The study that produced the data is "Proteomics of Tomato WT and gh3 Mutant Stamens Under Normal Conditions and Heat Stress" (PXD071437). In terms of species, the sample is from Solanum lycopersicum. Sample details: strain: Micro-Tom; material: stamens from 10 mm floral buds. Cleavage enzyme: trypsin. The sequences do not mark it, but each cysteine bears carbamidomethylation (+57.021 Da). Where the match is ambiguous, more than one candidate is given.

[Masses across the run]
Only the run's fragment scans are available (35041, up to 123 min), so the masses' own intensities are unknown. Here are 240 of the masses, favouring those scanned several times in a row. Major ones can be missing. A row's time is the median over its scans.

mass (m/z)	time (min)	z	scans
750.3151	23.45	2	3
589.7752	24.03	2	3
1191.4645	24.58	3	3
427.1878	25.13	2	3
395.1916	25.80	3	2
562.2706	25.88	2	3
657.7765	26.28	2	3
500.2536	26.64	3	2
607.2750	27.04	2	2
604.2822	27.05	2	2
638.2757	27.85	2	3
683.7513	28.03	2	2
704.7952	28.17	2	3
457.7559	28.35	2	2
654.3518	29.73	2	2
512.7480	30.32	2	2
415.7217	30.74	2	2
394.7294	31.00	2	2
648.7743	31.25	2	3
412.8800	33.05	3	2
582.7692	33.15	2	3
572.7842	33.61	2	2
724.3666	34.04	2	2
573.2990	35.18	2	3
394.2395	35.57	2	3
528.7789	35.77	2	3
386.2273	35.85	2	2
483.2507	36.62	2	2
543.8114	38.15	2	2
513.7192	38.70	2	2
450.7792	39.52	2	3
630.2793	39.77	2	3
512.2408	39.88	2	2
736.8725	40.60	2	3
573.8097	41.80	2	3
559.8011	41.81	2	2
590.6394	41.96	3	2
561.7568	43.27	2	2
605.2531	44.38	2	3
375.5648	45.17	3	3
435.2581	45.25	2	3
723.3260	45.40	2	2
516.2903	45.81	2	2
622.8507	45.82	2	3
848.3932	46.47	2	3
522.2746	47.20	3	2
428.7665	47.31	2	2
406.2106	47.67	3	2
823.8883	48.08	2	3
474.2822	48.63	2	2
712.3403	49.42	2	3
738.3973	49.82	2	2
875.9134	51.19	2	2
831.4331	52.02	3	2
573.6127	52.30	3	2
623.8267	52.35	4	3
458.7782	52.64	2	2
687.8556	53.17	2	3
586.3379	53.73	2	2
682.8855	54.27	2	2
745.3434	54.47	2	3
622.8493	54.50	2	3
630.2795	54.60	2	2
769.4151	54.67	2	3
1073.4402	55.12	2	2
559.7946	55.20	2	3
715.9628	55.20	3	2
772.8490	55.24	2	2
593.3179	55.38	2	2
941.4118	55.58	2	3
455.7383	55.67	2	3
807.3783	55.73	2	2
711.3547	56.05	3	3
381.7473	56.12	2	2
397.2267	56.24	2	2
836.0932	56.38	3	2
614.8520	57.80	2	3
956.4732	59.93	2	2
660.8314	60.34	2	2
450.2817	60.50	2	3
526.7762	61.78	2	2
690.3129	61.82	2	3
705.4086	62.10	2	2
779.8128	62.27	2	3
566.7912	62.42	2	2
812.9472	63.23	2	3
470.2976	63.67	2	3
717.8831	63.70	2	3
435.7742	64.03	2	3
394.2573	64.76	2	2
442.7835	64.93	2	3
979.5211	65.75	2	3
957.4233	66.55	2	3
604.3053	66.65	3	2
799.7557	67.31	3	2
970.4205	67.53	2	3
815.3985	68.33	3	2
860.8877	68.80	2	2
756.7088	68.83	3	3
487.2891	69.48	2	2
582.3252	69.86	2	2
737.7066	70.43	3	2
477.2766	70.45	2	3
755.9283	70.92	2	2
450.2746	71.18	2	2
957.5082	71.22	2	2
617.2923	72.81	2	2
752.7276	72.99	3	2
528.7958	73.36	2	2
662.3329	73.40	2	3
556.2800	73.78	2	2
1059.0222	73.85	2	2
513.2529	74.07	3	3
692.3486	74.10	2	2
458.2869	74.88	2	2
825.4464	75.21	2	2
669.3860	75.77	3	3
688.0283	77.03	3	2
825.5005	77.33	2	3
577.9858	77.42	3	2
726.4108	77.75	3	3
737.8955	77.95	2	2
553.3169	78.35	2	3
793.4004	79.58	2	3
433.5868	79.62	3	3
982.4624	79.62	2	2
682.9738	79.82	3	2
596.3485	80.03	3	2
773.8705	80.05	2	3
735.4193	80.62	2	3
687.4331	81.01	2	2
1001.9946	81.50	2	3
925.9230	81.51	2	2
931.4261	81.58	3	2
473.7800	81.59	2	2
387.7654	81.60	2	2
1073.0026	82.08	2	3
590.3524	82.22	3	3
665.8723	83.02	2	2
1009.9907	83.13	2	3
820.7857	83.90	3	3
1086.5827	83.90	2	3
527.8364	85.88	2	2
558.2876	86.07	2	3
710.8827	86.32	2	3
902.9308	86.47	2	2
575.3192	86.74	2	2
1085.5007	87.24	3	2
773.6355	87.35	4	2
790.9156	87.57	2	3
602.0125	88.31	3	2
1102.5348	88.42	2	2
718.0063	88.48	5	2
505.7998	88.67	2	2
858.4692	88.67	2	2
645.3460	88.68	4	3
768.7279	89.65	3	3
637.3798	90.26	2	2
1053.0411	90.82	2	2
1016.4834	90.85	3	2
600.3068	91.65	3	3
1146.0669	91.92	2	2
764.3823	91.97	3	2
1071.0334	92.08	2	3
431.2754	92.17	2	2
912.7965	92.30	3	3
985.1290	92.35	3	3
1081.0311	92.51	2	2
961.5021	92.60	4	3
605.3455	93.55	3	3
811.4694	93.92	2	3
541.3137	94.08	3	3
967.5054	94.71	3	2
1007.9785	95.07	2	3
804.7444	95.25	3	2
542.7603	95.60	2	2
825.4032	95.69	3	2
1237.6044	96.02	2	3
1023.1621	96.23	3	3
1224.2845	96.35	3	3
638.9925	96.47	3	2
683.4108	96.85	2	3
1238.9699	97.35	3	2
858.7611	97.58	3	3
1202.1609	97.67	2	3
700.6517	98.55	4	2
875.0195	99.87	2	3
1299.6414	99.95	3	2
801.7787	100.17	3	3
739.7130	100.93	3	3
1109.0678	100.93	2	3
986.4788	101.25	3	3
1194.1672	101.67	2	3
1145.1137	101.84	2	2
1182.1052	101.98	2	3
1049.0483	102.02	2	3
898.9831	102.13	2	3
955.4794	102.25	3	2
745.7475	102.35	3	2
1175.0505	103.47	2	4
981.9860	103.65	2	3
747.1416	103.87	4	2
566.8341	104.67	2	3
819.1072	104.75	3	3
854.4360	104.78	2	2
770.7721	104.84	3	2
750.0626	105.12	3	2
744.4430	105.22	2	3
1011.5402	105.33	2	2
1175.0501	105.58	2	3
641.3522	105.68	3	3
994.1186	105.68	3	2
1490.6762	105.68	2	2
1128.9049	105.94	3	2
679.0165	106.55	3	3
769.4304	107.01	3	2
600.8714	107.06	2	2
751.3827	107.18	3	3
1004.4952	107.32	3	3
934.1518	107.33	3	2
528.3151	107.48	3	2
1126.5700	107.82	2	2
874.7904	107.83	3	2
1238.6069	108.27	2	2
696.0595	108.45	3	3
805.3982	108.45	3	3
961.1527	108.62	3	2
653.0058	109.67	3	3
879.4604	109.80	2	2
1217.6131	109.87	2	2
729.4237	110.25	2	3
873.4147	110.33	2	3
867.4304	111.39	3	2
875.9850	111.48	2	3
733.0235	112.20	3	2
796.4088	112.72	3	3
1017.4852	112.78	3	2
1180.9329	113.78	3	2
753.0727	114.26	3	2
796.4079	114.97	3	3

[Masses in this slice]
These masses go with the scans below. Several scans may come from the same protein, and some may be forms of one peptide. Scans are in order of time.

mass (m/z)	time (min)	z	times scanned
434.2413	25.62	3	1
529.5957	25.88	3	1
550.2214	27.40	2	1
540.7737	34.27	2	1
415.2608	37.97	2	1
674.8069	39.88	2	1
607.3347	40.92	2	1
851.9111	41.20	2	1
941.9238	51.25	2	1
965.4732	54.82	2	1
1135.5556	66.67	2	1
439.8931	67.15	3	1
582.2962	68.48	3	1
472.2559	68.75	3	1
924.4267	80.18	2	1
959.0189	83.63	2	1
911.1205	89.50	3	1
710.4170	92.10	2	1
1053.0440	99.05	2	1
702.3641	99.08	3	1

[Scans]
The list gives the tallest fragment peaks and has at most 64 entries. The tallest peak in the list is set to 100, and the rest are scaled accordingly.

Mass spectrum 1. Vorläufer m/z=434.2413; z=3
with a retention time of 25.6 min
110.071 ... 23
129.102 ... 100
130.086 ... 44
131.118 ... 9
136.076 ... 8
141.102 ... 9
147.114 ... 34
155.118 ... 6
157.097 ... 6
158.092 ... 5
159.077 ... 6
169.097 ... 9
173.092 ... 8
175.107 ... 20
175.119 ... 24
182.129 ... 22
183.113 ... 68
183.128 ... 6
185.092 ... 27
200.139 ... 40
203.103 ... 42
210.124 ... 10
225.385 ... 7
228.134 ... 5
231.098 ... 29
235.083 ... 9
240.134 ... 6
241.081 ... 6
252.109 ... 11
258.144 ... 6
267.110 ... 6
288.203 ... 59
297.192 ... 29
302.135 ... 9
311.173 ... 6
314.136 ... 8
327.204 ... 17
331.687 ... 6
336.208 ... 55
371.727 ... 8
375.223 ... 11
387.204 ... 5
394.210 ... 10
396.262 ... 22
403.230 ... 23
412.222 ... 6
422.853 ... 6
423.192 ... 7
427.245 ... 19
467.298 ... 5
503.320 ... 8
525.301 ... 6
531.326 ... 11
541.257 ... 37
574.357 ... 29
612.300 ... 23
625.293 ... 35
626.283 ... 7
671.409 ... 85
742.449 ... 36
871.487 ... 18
Best match: KWSLRASPAER (tentative, 40%); else NIERGEARISR (doubtful, 10%)
Identified fragments for the first candidate: [(158.092, "y1-NH3"), (175.119, "y1"), (327.204, "b5-H2O²⁺"), (336.208, "b5²⁺"), (371.727, "b6²⁺"), (671.409, "b5"), (742.449, "b6")]

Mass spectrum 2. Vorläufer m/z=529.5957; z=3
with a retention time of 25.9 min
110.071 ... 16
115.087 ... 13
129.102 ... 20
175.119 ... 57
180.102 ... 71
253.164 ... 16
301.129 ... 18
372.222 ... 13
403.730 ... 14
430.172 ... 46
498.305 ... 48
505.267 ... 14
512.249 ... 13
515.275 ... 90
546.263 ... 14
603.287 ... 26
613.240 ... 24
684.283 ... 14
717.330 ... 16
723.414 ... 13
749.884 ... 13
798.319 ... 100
Best match: IRVEPQM[Oxidation]NGGGQER (fairly confident, 90%)
Identified fragments: [(175.119, "y1"), (253.164, "b2-NH3"), (498.305, "b4"), (512.249, "b9-H2O²⁺"), (546.263, "y5"), (603.287, "y6"), (717.330, "y7"), (723.414, "b6")]

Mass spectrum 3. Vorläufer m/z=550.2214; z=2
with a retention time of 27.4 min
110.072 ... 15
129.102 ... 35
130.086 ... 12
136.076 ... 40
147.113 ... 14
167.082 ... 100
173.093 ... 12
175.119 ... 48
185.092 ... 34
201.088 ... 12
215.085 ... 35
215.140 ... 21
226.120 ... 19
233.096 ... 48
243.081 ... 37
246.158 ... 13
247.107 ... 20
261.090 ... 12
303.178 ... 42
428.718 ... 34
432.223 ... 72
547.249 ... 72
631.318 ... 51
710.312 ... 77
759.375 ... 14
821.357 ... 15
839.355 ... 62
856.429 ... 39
Best match: EMEYDEQR (confident, 99%)
Identified fragments: [(136.076, "imm. Y"), (175.119, "y1"), (233.096, "a2"), (243.081, "b2-H2O"), (261.090, "b2"), (303.178, "y2"), (432.223, "y3"), (547.249, "y4"), (710.312, "y5"), (839.355, "y6")]

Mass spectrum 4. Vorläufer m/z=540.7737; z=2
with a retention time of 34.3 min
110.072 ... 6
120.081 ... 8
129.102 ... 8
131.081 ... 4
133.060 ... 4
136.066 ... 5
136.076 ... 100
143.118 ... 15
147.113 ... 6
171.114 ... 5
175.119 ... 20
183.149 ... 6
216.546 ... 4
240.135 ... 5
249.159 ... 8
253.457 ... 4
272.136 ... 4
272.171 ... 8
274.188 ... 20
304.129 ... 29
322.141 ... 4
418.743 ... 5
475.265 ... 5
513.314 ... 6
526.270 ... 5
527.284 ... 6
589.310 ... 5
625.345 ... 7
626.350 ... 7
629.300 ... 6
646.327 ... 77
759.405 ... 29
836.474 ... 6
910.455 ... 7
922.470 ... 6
Best match: GTYLGNSVNR (confident, 99%)
Identified fragments: [(131.081, "a2"), (136.076, "imm. Y"), (143.118, "internal LG-CO"), (171.114, "internal LG"), (175.119, "y1"), (272.136, "y2-NH3"), (304.129, "b3-H2O"), (322.141, "b3"), (475.265, "y4"), (589.310, "y5"), (629.300, "y6-NH3"), (646.327, "y6"), (759.405, "y7"), (922.470, "y8")]

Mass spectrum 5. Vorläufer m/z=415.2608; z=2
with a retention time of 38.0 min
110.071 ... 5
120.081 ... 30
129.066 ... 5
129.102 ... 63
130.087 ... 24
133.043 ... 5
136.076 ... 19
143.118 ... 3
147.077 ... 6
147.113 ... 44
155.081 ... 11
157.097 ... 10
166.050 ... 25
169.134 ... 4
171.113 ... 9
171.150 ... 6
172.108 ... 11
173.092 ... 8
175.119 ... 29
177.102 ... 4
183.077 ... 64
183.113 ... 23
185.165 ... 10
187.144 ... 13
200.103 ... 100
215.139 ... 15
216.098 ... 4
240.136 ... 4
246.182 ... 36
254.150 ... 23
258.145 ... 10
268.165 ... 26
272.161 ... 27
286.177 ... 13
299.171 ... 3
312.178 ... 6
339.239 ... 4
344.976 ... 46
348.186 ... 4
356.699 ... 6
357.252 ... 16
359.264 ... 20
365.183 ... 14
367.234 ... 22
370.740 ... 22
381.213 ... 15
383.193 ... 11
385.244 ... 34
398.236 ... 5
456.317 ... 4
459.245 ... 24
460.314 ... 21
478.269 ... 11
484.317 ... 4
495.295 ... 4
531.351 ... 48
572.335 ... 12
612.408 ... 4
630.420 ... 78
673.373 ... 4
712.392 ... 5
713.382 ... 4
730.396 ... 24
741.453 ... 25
Best match: AQVATLVK (confident, 99%)
Identified fragments: [(129.102, "y1-H2O"), (130.087, "y1-NH3"), (143.118, "internal VA-CO"), (147.113, "y1"), (155.081, "internal AT-H2O"), (171.113, "internal VA"), (172.108, "a2"), (173.092, "internal AT"), (183.077, "b2-NH3"), (187.144, "internal TL-CO"), (200.103, "b2"), (215.139, "internal TL"), (246.182, "y2"), (254.150, "internal VAT-H2O"), (268.165, "internal ATL-H2O"), (272.161, "internal VAT"), (286.177, "internal ATL"), (299.171, "b3"), (359.264, "y3"), (370.740, "y7-H2O²⁺"), (385.244, "internal VATL"), (460.314, "y4"), (531.351, "y5"), (612.408, "y6-H2O"), (630.420, "y6"), (741.453, "y7-NH3")]

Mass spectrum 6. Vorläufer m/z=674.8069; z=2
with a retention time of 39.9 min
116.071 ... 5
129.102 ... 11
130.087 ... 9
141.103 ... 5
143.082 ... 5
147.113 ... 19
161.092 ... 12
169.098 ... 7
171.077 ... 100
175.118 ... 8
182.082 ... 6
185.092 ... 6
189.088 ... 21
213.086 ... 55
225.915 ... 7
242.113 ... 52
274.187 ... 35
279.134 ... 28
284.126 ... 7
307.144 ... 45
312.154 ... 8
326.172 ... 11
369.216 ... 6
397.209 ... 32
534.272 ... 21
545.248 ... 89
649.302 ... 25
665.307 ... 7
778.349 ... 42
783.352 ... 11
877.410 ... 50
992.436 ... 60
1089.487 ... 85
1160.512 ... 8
Best match: TSAPDVEDNICK (confident, 99%)
Identified fragments: [(129.102, "y1-H2O"), (130.087, "y1-NH3"), (141.103, "internal AP-CO"), (147.113, "y1"), (161.092, "a2"), (169.098, "internal AP"), (171.077, "b2-H2O"), (185.092, "internal PD-CO"), (189.088, "b2"), (213.086, "internal PD"), (242.113, "b3-H2O"), (284.126, "internal APD"), (307.144, "y2"), (312.154, "internal PDV"), (534.272, "y4"), (545.248, "y9²⁺"), (649.302, "y5"), (778.349, "y6"), (877.410, "y7"), (992.436, "y8"), (1089.487, "y9")]

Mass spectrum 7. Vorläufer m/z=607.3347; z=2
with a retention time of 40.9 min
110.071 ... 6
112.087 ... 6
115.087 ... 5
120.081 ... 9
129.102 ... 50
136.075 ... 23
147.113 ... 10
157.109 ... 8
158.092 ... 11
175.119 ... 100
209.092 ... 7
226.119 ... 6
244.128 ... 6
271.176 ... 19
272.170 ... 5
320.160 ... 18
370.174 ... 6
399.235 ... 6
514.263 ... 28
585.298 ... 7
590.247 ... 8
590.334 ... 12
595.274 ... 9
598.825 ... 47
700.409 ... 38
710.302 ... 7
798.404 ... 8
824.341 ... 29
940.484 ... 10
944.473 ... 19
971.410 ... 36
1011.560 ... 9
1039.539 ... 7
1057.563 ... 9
Best match: RIEDAVNAAVR (confident, 99%)
Identified fragments: [(112.087, "imm. R-NH3"), (157.109, "y1-H2O"), (158.092, "y1-NH3"), (175.119, "y1"), (399.235, "b3"), (514.263, "b4"), (585.298, "b5"), (598.825, "prec-NH3²⁺"), (700.409, "y7"), (798.404, "b7"), (940.484, "b9"), (944.473, "y9"), (1057.563, "y10")]

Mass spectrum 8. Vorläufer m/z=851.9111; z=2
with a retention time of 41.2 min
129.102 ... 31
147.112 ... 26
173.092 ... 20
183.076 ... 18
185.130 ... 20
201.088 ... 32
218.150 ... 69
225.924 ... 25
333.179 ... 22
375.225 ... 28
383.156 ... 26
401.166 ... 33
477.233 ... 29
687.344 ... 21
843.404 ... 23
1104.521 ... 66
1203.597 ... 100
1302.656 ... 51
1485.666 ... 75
Best match: EAEAVVEDERIEDAK (confident, 99%)
Identified fragments: [(129.102, "y1-H2O"), (147.112, "y1"), (173.092, "a2"), (183.076, "b2-H2O"), (201.088, "b2"), (218.150, "y2"), (333.179, "y3"), (383.156, "b4-H2O"), (401.166, "b4"), (687.344, "y12²⁺"), (843.404, "prec-NH3²⁺"), (1104.521, "y9"), (1203.597, "y10"), (1302.656, "y11"), (1485.666, "b13")]

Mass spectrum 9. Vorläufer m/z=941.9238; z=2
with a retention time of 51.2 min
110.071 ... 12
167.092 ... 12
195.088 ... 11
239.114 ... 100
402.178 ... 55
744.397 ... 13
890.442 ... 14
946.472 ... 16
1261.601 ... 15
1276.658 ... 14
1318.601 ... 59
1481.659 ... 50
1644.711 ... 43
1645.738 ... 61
Best match: THYYGWESDQAVEAAR (fairly confident, 90%)
Identified fragments: [(110.071, "imm. H"), (239.114, "b2"), (402.178, "b3"), (744.397, "y7"), (946.472, "y9"), (1261.601, "y11"), (1318.601, "y12"), (1481.659, "y13"), (1644.711, "y14")]

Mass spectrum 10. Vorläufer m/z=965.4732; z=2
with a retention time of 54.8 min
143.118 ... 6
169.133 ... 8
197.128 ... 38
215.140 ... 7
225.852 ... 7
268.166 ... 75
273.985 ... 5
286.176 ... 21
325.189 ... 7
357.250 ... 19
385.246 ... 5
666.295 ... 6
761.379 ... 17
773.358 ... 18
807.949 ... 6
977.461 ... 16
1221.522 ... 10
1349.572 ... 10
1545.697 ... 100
Best match: ITAVPVQEDSEGLSEAER (fairly confident, 90%)
Identified fragments: [(197.128, "b2-H2O"), (215.140, "b2"), (268.166, "b3-H2O"), (286.176, "b3"), (325.189, "internal PVQ"), (357.250, "a4"), (385.246, "b4"), (666.295, "y12-H2O²⁺"), (761.379, "y7"), (773.358, "y14²⁺"), (977.461, "y9"), (1221.522, "y11"), (1349.572, "y12"), (1545.697, "y14")]

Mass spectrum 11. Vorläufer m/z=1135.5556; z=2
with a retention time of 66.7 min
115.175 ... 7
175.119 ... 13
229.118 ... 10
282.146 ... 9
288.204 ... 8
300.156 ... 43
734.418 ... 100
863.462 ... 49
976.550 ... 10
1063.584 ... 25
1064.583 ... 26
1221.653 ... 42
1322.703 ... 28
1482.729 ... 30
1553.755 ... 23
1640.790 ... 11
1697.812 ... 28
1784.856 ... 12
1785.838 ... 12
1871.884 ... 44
Best match: EVAVSSGSACTSASLEPSYVLR (confident, 99%)
Identified fragments: [(175.119, "y1"), (229.118, "b2"), (282.146, "b3-H2O"), (288.204, "y2"), (300.156, "b3"), (734.418, "y6"), (863.462, "y7"), (976.550, "y8"), (1063.584, "y9"), (1064.583, "y9 13C"), (1221.653, "y11"), (1322.703, "y12"), (1482.729, "y13"), (1553.755, "y14"), (1640.790, "y15"), (1697.812, "y16"), (1784.856, "y17"), (1871.884, "y18")]

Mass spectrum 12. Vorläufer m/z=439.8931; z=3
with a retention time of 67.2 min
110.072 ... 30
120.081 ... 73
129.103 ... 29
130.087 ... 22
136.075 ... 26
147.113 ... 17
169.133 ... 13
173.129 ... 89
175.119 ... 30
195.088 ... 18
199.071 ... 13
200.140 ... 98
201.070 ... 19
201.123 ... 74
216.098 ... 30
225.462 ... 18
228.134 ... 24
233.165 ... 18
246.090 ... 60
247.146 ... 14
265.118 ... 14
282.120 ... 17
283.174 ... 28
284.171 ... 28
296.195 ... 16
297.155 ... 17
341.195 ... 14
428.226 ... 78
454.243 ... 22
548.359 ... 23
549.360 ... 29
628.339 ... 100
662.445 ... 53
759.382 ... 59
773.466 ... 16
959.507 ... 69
Best match: MNISLMSLSGHK (confident, 99%)
Identified fragments: [(110.072, "imm. H"), (129.103, "y1-H2O"), (130.087, "y1-NH3"), (147.113, "y1"), (246.090, "b2"), (282.120, "internal SGH"), (284.171, "y2"), (341.195, "y3"), (428.226, "y4"), (628.339, "y6"), (759.382, "y7"), (959.507, "y9")]

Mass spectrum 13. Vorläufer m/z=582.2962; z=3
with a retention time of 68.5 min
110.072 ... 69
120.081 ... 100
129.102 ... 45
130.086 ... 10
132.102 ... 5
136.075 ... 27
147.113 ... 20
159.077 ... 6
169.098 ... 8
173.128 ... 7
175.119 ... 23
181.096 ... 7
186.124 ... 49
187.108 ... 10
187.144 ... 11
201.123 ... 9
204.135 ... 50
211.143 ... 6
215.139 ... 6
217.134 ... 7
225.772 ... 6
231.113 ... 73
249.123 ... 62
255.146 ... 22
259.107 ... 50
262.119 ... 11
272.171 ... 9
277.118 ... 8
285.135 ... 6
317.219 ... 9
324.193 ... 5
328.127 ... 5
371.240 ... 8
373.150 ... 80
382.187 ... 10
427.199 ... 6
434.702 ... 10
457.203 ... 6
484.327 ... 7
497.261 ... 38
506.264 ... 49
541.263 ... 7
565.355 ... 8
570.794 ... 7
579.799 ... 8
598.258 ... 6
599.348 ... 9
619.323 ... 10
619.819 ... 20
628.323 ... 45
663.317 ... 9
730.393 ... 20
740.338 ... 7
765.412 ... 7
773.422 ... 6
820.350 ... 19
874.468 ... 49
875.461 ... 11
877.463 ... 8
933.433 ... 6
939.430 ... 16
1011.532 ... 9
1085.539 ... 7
Best match: EFNVPFHTDAAQALGK (confident, 99%)
Identified fragments: [(110.072, "imm. H"), (120.081, "imm. F"), (129.102, "y1-H2O"), (130.086, "y1-NH3"), (147.113, "y1"), (186.124, "y2-H2O"), (187.108, "y2-NH3"), (204.135, "y2"), (249.123, "a2"), (259.107, "b2-H2O"), (262.119, "internal FN"), (277.118, "b2"), (285.135, "internal FH"), (317.219, "y3"), (373.150, "b3-H2O"), (382.187, "internal PFH"), (427.199, "b7-H2O²⁺"), (497.261, "y10-H2O²⁺"), (506.264, "y10²⁺"), (570.794, "y11-H2O²⁺"), (579.799, "y11²⁺"), (619.323, "y12-H2O²⁺"), (619.819, "y12-NH3²⁺"), (628.323, "y12²⁺"), (773.422, "y8"), (874.468, "y9"), (1011.532, "y10")]

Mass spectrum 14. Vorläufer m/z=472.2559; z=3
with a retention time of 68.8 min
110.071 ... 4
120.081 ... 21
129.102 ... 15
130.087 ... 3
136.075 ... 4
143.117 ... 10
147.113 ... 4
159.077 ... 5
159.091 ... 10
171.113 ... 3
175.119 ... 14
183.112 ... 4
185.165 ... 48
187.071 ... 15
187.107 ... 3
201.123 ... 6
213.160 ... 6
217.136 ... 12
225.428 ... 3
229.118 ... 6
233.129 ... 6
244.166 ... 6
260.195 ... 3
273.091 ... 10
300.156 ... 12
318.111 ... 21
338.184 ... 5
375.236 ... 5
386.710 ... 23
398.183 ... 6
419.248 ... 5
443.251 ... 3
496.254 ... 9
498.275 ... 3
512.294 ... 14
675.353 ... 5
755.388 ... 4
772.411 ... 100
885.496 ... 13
Best match: VLDAMLPYHISR (confident, 99%)
Identified fragments: [(110.071, "imm. H"), (136.075, "imm. Y"), (159.077, "internal DA-CO"), (175.119, "y1"), (183.112, "internal IS-H2O"), (185.165, "a2"), (187.071, "internal DA"), (201.123, "internal IS"), (213.160, "b2"), (229.118, "internal LD"), (300.156, "internal LDA"), (318.111, "internal DAM"), (338.184, "y5²⁺"), (375.236, "y3"), (386.710, "y6²⁺"), (398.183, "internal PYH"), (443.251, "y7²⁺"), (512.294, "y4"), (675.353, "y5"), (755.388, "y6-NH3"), (772.411, "y6"), (885.496, "y7")]

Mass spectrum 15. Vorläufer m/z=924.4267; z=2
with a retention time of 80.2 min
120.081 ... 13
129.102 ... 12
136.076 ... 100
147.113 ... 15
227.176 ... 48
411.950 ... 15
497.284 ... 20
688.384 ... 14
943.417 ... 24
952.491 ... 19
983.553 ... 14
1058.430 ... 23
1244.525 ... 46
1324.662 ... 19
Best match: LLETFWDTDDDAPGPR (fairly confident, 90%)
Identified fragments: [(120.081, "imm. F"), (227.176, "b2"), (497.284, "y5"), (943.417, "y9"), (1058.430, "y10"), (1244.525, "y11")]

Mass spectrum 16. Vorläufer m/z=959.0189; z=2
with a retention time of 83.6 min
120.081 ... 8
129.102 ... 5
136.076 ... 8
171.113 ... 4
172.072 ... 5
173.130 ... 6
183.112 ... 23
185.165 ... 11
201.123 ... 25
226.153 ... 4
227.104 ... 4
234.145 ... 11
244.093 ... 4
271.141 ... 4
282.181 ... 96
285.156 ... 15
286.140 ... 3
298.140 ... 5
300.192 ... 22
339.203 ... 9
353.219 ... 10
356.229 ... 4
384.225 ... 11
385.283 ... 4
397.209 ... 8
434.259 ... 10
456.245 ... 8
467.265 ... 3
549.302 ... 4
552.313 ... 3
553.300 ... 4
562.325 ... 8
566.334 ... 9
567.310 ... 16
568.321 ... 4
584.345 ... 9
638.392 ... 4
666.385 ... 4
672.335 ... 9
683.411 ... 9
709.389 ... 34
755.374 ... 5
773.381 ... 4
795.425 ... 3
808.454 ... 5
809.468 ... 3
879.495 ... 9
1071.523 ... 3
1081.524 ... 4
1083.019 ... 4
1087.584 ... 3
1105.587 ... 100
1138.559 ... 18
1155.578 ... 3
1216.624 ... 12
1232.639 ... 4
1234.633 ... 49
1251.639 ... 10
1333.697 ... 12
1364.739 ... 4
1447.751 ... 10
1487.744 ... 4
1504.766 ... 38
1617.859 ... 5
Best match: VTVIGNVEPEAVFQTVSK (confident, 99%)
Identified fragments: [(120.081, "imm. F"), (129.102, "y1-H2O"), (171.113, "internal IG"), (172.072, "internal GN"), (173.130, "a2"), (183.112, "b2-H2O"), (201.123, "b2"), (227.104, "internal EP"), (234.145, "y2"), (271.141, "internal GNV"), (282.181, "b3-H2O"), (285.156, "internal IGN"), (298.140, "internal PEA"), (300.192, "b3"), (384.225, "internal VIGN"), (397.209, "internal PEAV"), (434.259, "y4"), (553.300, "y10²⁺"), (562.325, "y5"), (566.334, "b6-H2O"), (567.310, "b6-NH3"), (584.345, "b6"), (666.385, "b7-NH3"), (672.335, "internal PEAVFQ"), (683.411, "b7"), (709.389, "y6"), (795.425, "b8-NH3"), (808.454, "y7"), (879.495, "y8"), (1087.584, "y10-H2O"), (1105.587, "y10"), (1216.624, "y11-H2O"), (1234.633, "y11"), (1333.697, "y12"), (1447.751, "y13"), (1487.744, "y14-NH3"), (1504.766, "y14"), (1617.859, "y15")]
Probable co-eluting peptide: DVAVAVILGTGTNAAYVER, charge 2, m/z 960.02; its peaks: b3 286.140, b5 456.245, y10 1081.524, y12 1251.639

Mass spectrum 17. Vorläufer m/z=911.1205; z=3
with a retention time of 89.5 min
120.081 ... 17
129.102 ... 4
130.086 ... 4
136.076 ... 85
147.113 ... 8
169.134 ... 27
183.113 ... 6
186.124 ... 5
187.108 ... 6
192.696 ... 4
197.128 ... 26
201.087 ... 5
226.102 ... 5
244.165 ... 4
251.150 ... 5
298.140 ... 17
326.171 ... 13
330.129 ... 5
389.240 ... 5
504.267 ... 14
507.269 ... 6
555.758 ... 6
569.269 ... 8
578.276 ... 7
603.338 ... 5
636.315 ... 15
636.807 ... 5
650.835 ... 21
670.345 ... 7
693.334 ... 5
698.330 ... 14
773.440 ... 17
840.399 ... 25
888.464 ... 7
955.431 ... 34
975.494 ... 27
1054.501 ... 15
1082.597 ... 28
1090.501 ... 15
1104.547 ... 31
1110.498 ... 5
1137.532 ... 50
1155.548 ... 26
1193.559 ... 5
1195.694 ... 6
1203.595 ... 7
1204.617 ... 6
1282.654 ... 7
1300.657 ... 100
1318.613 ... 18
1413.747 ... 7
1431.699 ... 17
Best match: HLQQEGFDVTYLPVESDGLVDLEK (confident, 99%)
Identified fragments: [(120.081, "imm. F"), (129.102, "y1-H2O"), (130.086, "y1-NH3"), (136.076, "imm. Y"), (147.113, "y1"), (169.134, "internal PV-CO"), (197.128, "internal PV"), (251.150, "b2"), (326.171, "internal PVE"), (389.240, "y3"), (504.267, "y4"), (507.269, "b4"), (569.269, "b10-H2O²⁺"), (578.276, "b10²⁺"), (603.338, "y5"), (636.315, "b5"), (650.835, "y12²⁺"), (693.334, "b6"), (773.440, "y7"), (840.399, "b7"), (888.464, "y8"), (955.431, "b8"), (975.494, "y9"), (1054.501, "b9"), (1104.547, "y10"), (1137.532, "b10-H2O"), (1155.548, "b10"), (1203.595, "y11"), (1282.654, "y12-H2O"), (1300.657, "y12"), (1318.613, "b11"), (1413.747, "y13"), (1431.699, "b12")]

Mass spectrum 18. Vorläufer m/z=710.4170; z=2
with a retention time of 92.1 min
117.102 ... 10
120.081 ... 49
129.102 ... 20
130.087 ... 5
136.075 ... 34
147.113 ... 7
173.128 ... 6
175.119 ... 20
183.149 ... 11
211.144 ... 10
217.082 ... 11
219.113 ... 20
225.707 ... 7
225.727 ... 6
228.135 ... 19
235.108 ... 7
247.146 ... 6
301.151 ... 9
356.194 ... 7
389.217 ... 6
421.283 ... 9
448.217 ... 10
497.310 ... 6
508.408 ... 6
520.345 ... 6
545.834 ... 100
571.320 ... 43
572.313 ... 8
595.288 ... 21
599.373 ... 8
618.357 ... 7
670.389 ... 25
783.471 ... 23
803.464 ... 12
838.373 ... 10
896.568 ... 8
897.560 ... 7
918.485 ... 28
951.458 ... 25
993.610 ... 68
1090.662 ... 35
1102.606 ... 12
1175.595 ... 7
Best match: TDLPPLLVPLGER (confident, 99%)
Identified fragments: [(175.119, "y1"), (183.149, "internal LP-CO"), (211.144, "internal LP"), (217.082, "b2"), (421.283, "internal LPPL"), (497.310, "y9²⁺"), (545.834, "y10²⁺"), (571.320, "y5"), (670.389, "y6"), (783.471, "y7"), (993.610, "y9"), (1090.662, "y10")]

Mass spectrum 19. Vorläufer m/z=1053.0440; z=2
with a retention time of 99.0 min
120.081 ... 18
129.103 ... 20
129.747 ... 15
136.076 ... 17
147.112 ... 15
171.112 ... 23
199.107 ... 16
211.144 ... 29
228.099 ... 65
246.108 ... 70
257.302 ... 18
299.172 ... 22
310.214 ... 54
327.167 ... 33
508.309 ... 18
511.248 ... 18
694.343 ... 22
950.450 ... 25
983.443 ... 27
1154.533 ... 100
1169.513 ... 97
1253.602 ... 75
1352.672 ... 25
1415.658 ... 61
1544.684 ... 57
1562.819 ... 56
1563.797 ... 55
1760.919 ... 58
Best match: SGTVPTPLVVGFGAACELAMK (fairly confident, 90%)
Identified fragments: [(120.081, "imm. F"), (129.103, "y1-H2O"), (147.112, "y1"), (171.112, "internal PT-CO"), (199.107, "internal PT"), (211.144, "internal PL"), (228.099, "b3-H2O"), (246.108, "b3"), (310.214, "internal PLV"), (327.167, "b4-H2O"), (950.450, "y9"), (1154.533, "y11"), (1253.602, "y12"), (1352.672, "y13"), (1562.819, "y15"), (1760.919, "y17")]

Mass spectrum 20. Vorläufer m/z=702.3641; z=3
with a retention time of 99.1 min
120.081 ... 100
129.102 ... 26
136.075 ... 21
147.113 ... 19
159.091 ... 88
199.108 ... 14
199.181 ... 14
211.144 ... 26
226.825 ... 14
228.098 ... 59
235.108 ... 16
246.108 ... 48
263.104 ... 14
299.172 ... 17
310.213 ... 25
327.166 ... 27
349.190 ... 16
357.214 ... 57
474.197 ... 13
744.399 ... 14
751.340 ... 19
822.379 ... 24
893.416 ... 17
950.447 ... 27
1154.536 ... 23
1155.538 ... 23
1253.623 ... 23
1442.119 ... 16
Same neutral mass as scan 19, at another charge and at about the same time. Recurring here: scan 19's b3, y1, y9, y11 and y12.
Best match: SGTVPTPLVVGFGAACELAMK (fairly confident, 90%)
Identified fragments: [(120.081, "imm. F"), (129.102, "y1-H2O"), (147.113, "y1"), (199.108, "internal PT"), (211.144, "internal PL"), (228.098, "b3-H2O"), (246.108, "b3"), (310.213, "internal PLV"), (327.166, "b4-H2O"), (349.190, "y3"), (751.340, "y6"), (822.379, "y7"), (893.416, "y8"), (950.447, "y9"), (1154.536, "y11"), (1155.538, "y11 13C"), (1253.623, "y12")]

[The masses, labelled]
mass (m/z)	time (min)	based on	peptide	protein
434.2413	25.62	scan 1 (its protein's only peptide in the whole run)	KWSLRASPAER (only a guess)	[histone H3]-lysine(4) N-trimethyltransferase (A0A3Q7E953), if the peptide is right (rests on one peptide)
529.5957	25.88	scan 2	IRVEPQM[Oxidation]NGGGQER	cysteine desulfurase (A0A3Q7FAS8)
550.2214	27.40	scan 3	EMEYDEQR	cysteine desulfurase (A0A3Q7FAS8)
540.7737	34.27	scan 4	GTYLGNSVNR	phosphopyruvate hydratase (A0A3Q7H1M4)
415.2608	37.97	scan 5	AQVATLVK	cysteine desulfurase (A0A3Q7FAS8)
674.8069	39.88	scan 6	TSAPDVEDNICK	a variant or close relative of Cytoplasmic ribosomal protein S13 (K4CYU9)
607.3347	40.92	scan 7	RIEDAVNAAVR	phosphopyruvate hydratase (A0A3Q7H1M4)
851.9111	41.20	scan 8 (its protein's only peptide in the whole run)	EAEAVVEDERIEDAK	MBD domain-containing protein (A0A3Q7GWR6) (rests on one peptide)
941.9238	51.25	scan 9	THYYGWESDQAVEAAR	cysteine desulfurase (A0A3Q7FAS8)
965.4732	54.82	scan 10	ITAVPVQEDSEGLSEAER	RNA cytidine acetyltransferase (A0A3Q7G503)
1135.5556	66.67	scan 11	EVAVSSGSACTSASLEPSYVLR	cysteine desulfurase (A0A3Q7FAS8)
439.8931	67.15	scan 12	MNISLMSLSGHK	cysteine desulfurase (A0A3Q7FAS8)
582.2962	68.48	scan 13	EFNVPFHTDAAQALGK	cysteine desulfurase (A0A3Q7FAS8)
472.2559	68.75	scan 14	VLDAMLPYHISR	cysteine desulfurase (A0A3Q7FAS8)
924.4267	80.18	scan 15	LLETFWDTDDDAPGPR	Serine/threonine-protein phosphatase (G8Z285)
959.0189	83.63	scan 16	VTVIGNVEPEAVFQTVSK	HMA domain-containing protein (A0A3Q7IQV1)
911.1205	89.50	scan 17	HLQQEGFDVTYLPVESDGLVDLEK	cysteine desulfurase (A0A3Q7FAS8)
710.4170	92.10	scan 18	TDLPPLLVPLGER	RNA cytidine acetyltransferase (A0A3Q7G503)
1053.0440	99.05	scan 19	SGTVPTPLVVGFGAACELAMK	cysteine desulfurase (A0A3Q7FAS8)
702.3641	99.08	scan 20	SGTVPTPLVVGFGAACELAMK	cysteine desulfurase (A0A3Q7FAS8)

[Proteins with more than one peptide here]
- Scans 2, 3, 5, 9, 11, 12, 13, 14, 17, 19 and 20: 10 peptides of cysteine desulfurase (LOC101247277, A0A3Q7FAS8). These scans cover residues 71-82, 90-113, 163-186, 222-237, 245-256, 274-287, 291-319 and 370-391 of its 455 residues.
- Scans 4 and 7: 2 peptides of phosphopyruvate hydratase (A0A3Q7H1M4). These scans cover residues 15-25 and 99-108 of its 175 residues.
- Scans 10 and 18: 2 peptides of RNA cytidine acetyltransferase (A0A3Q7G503). These scans cover residues 215-232 and 683-695 of its 1030 residues.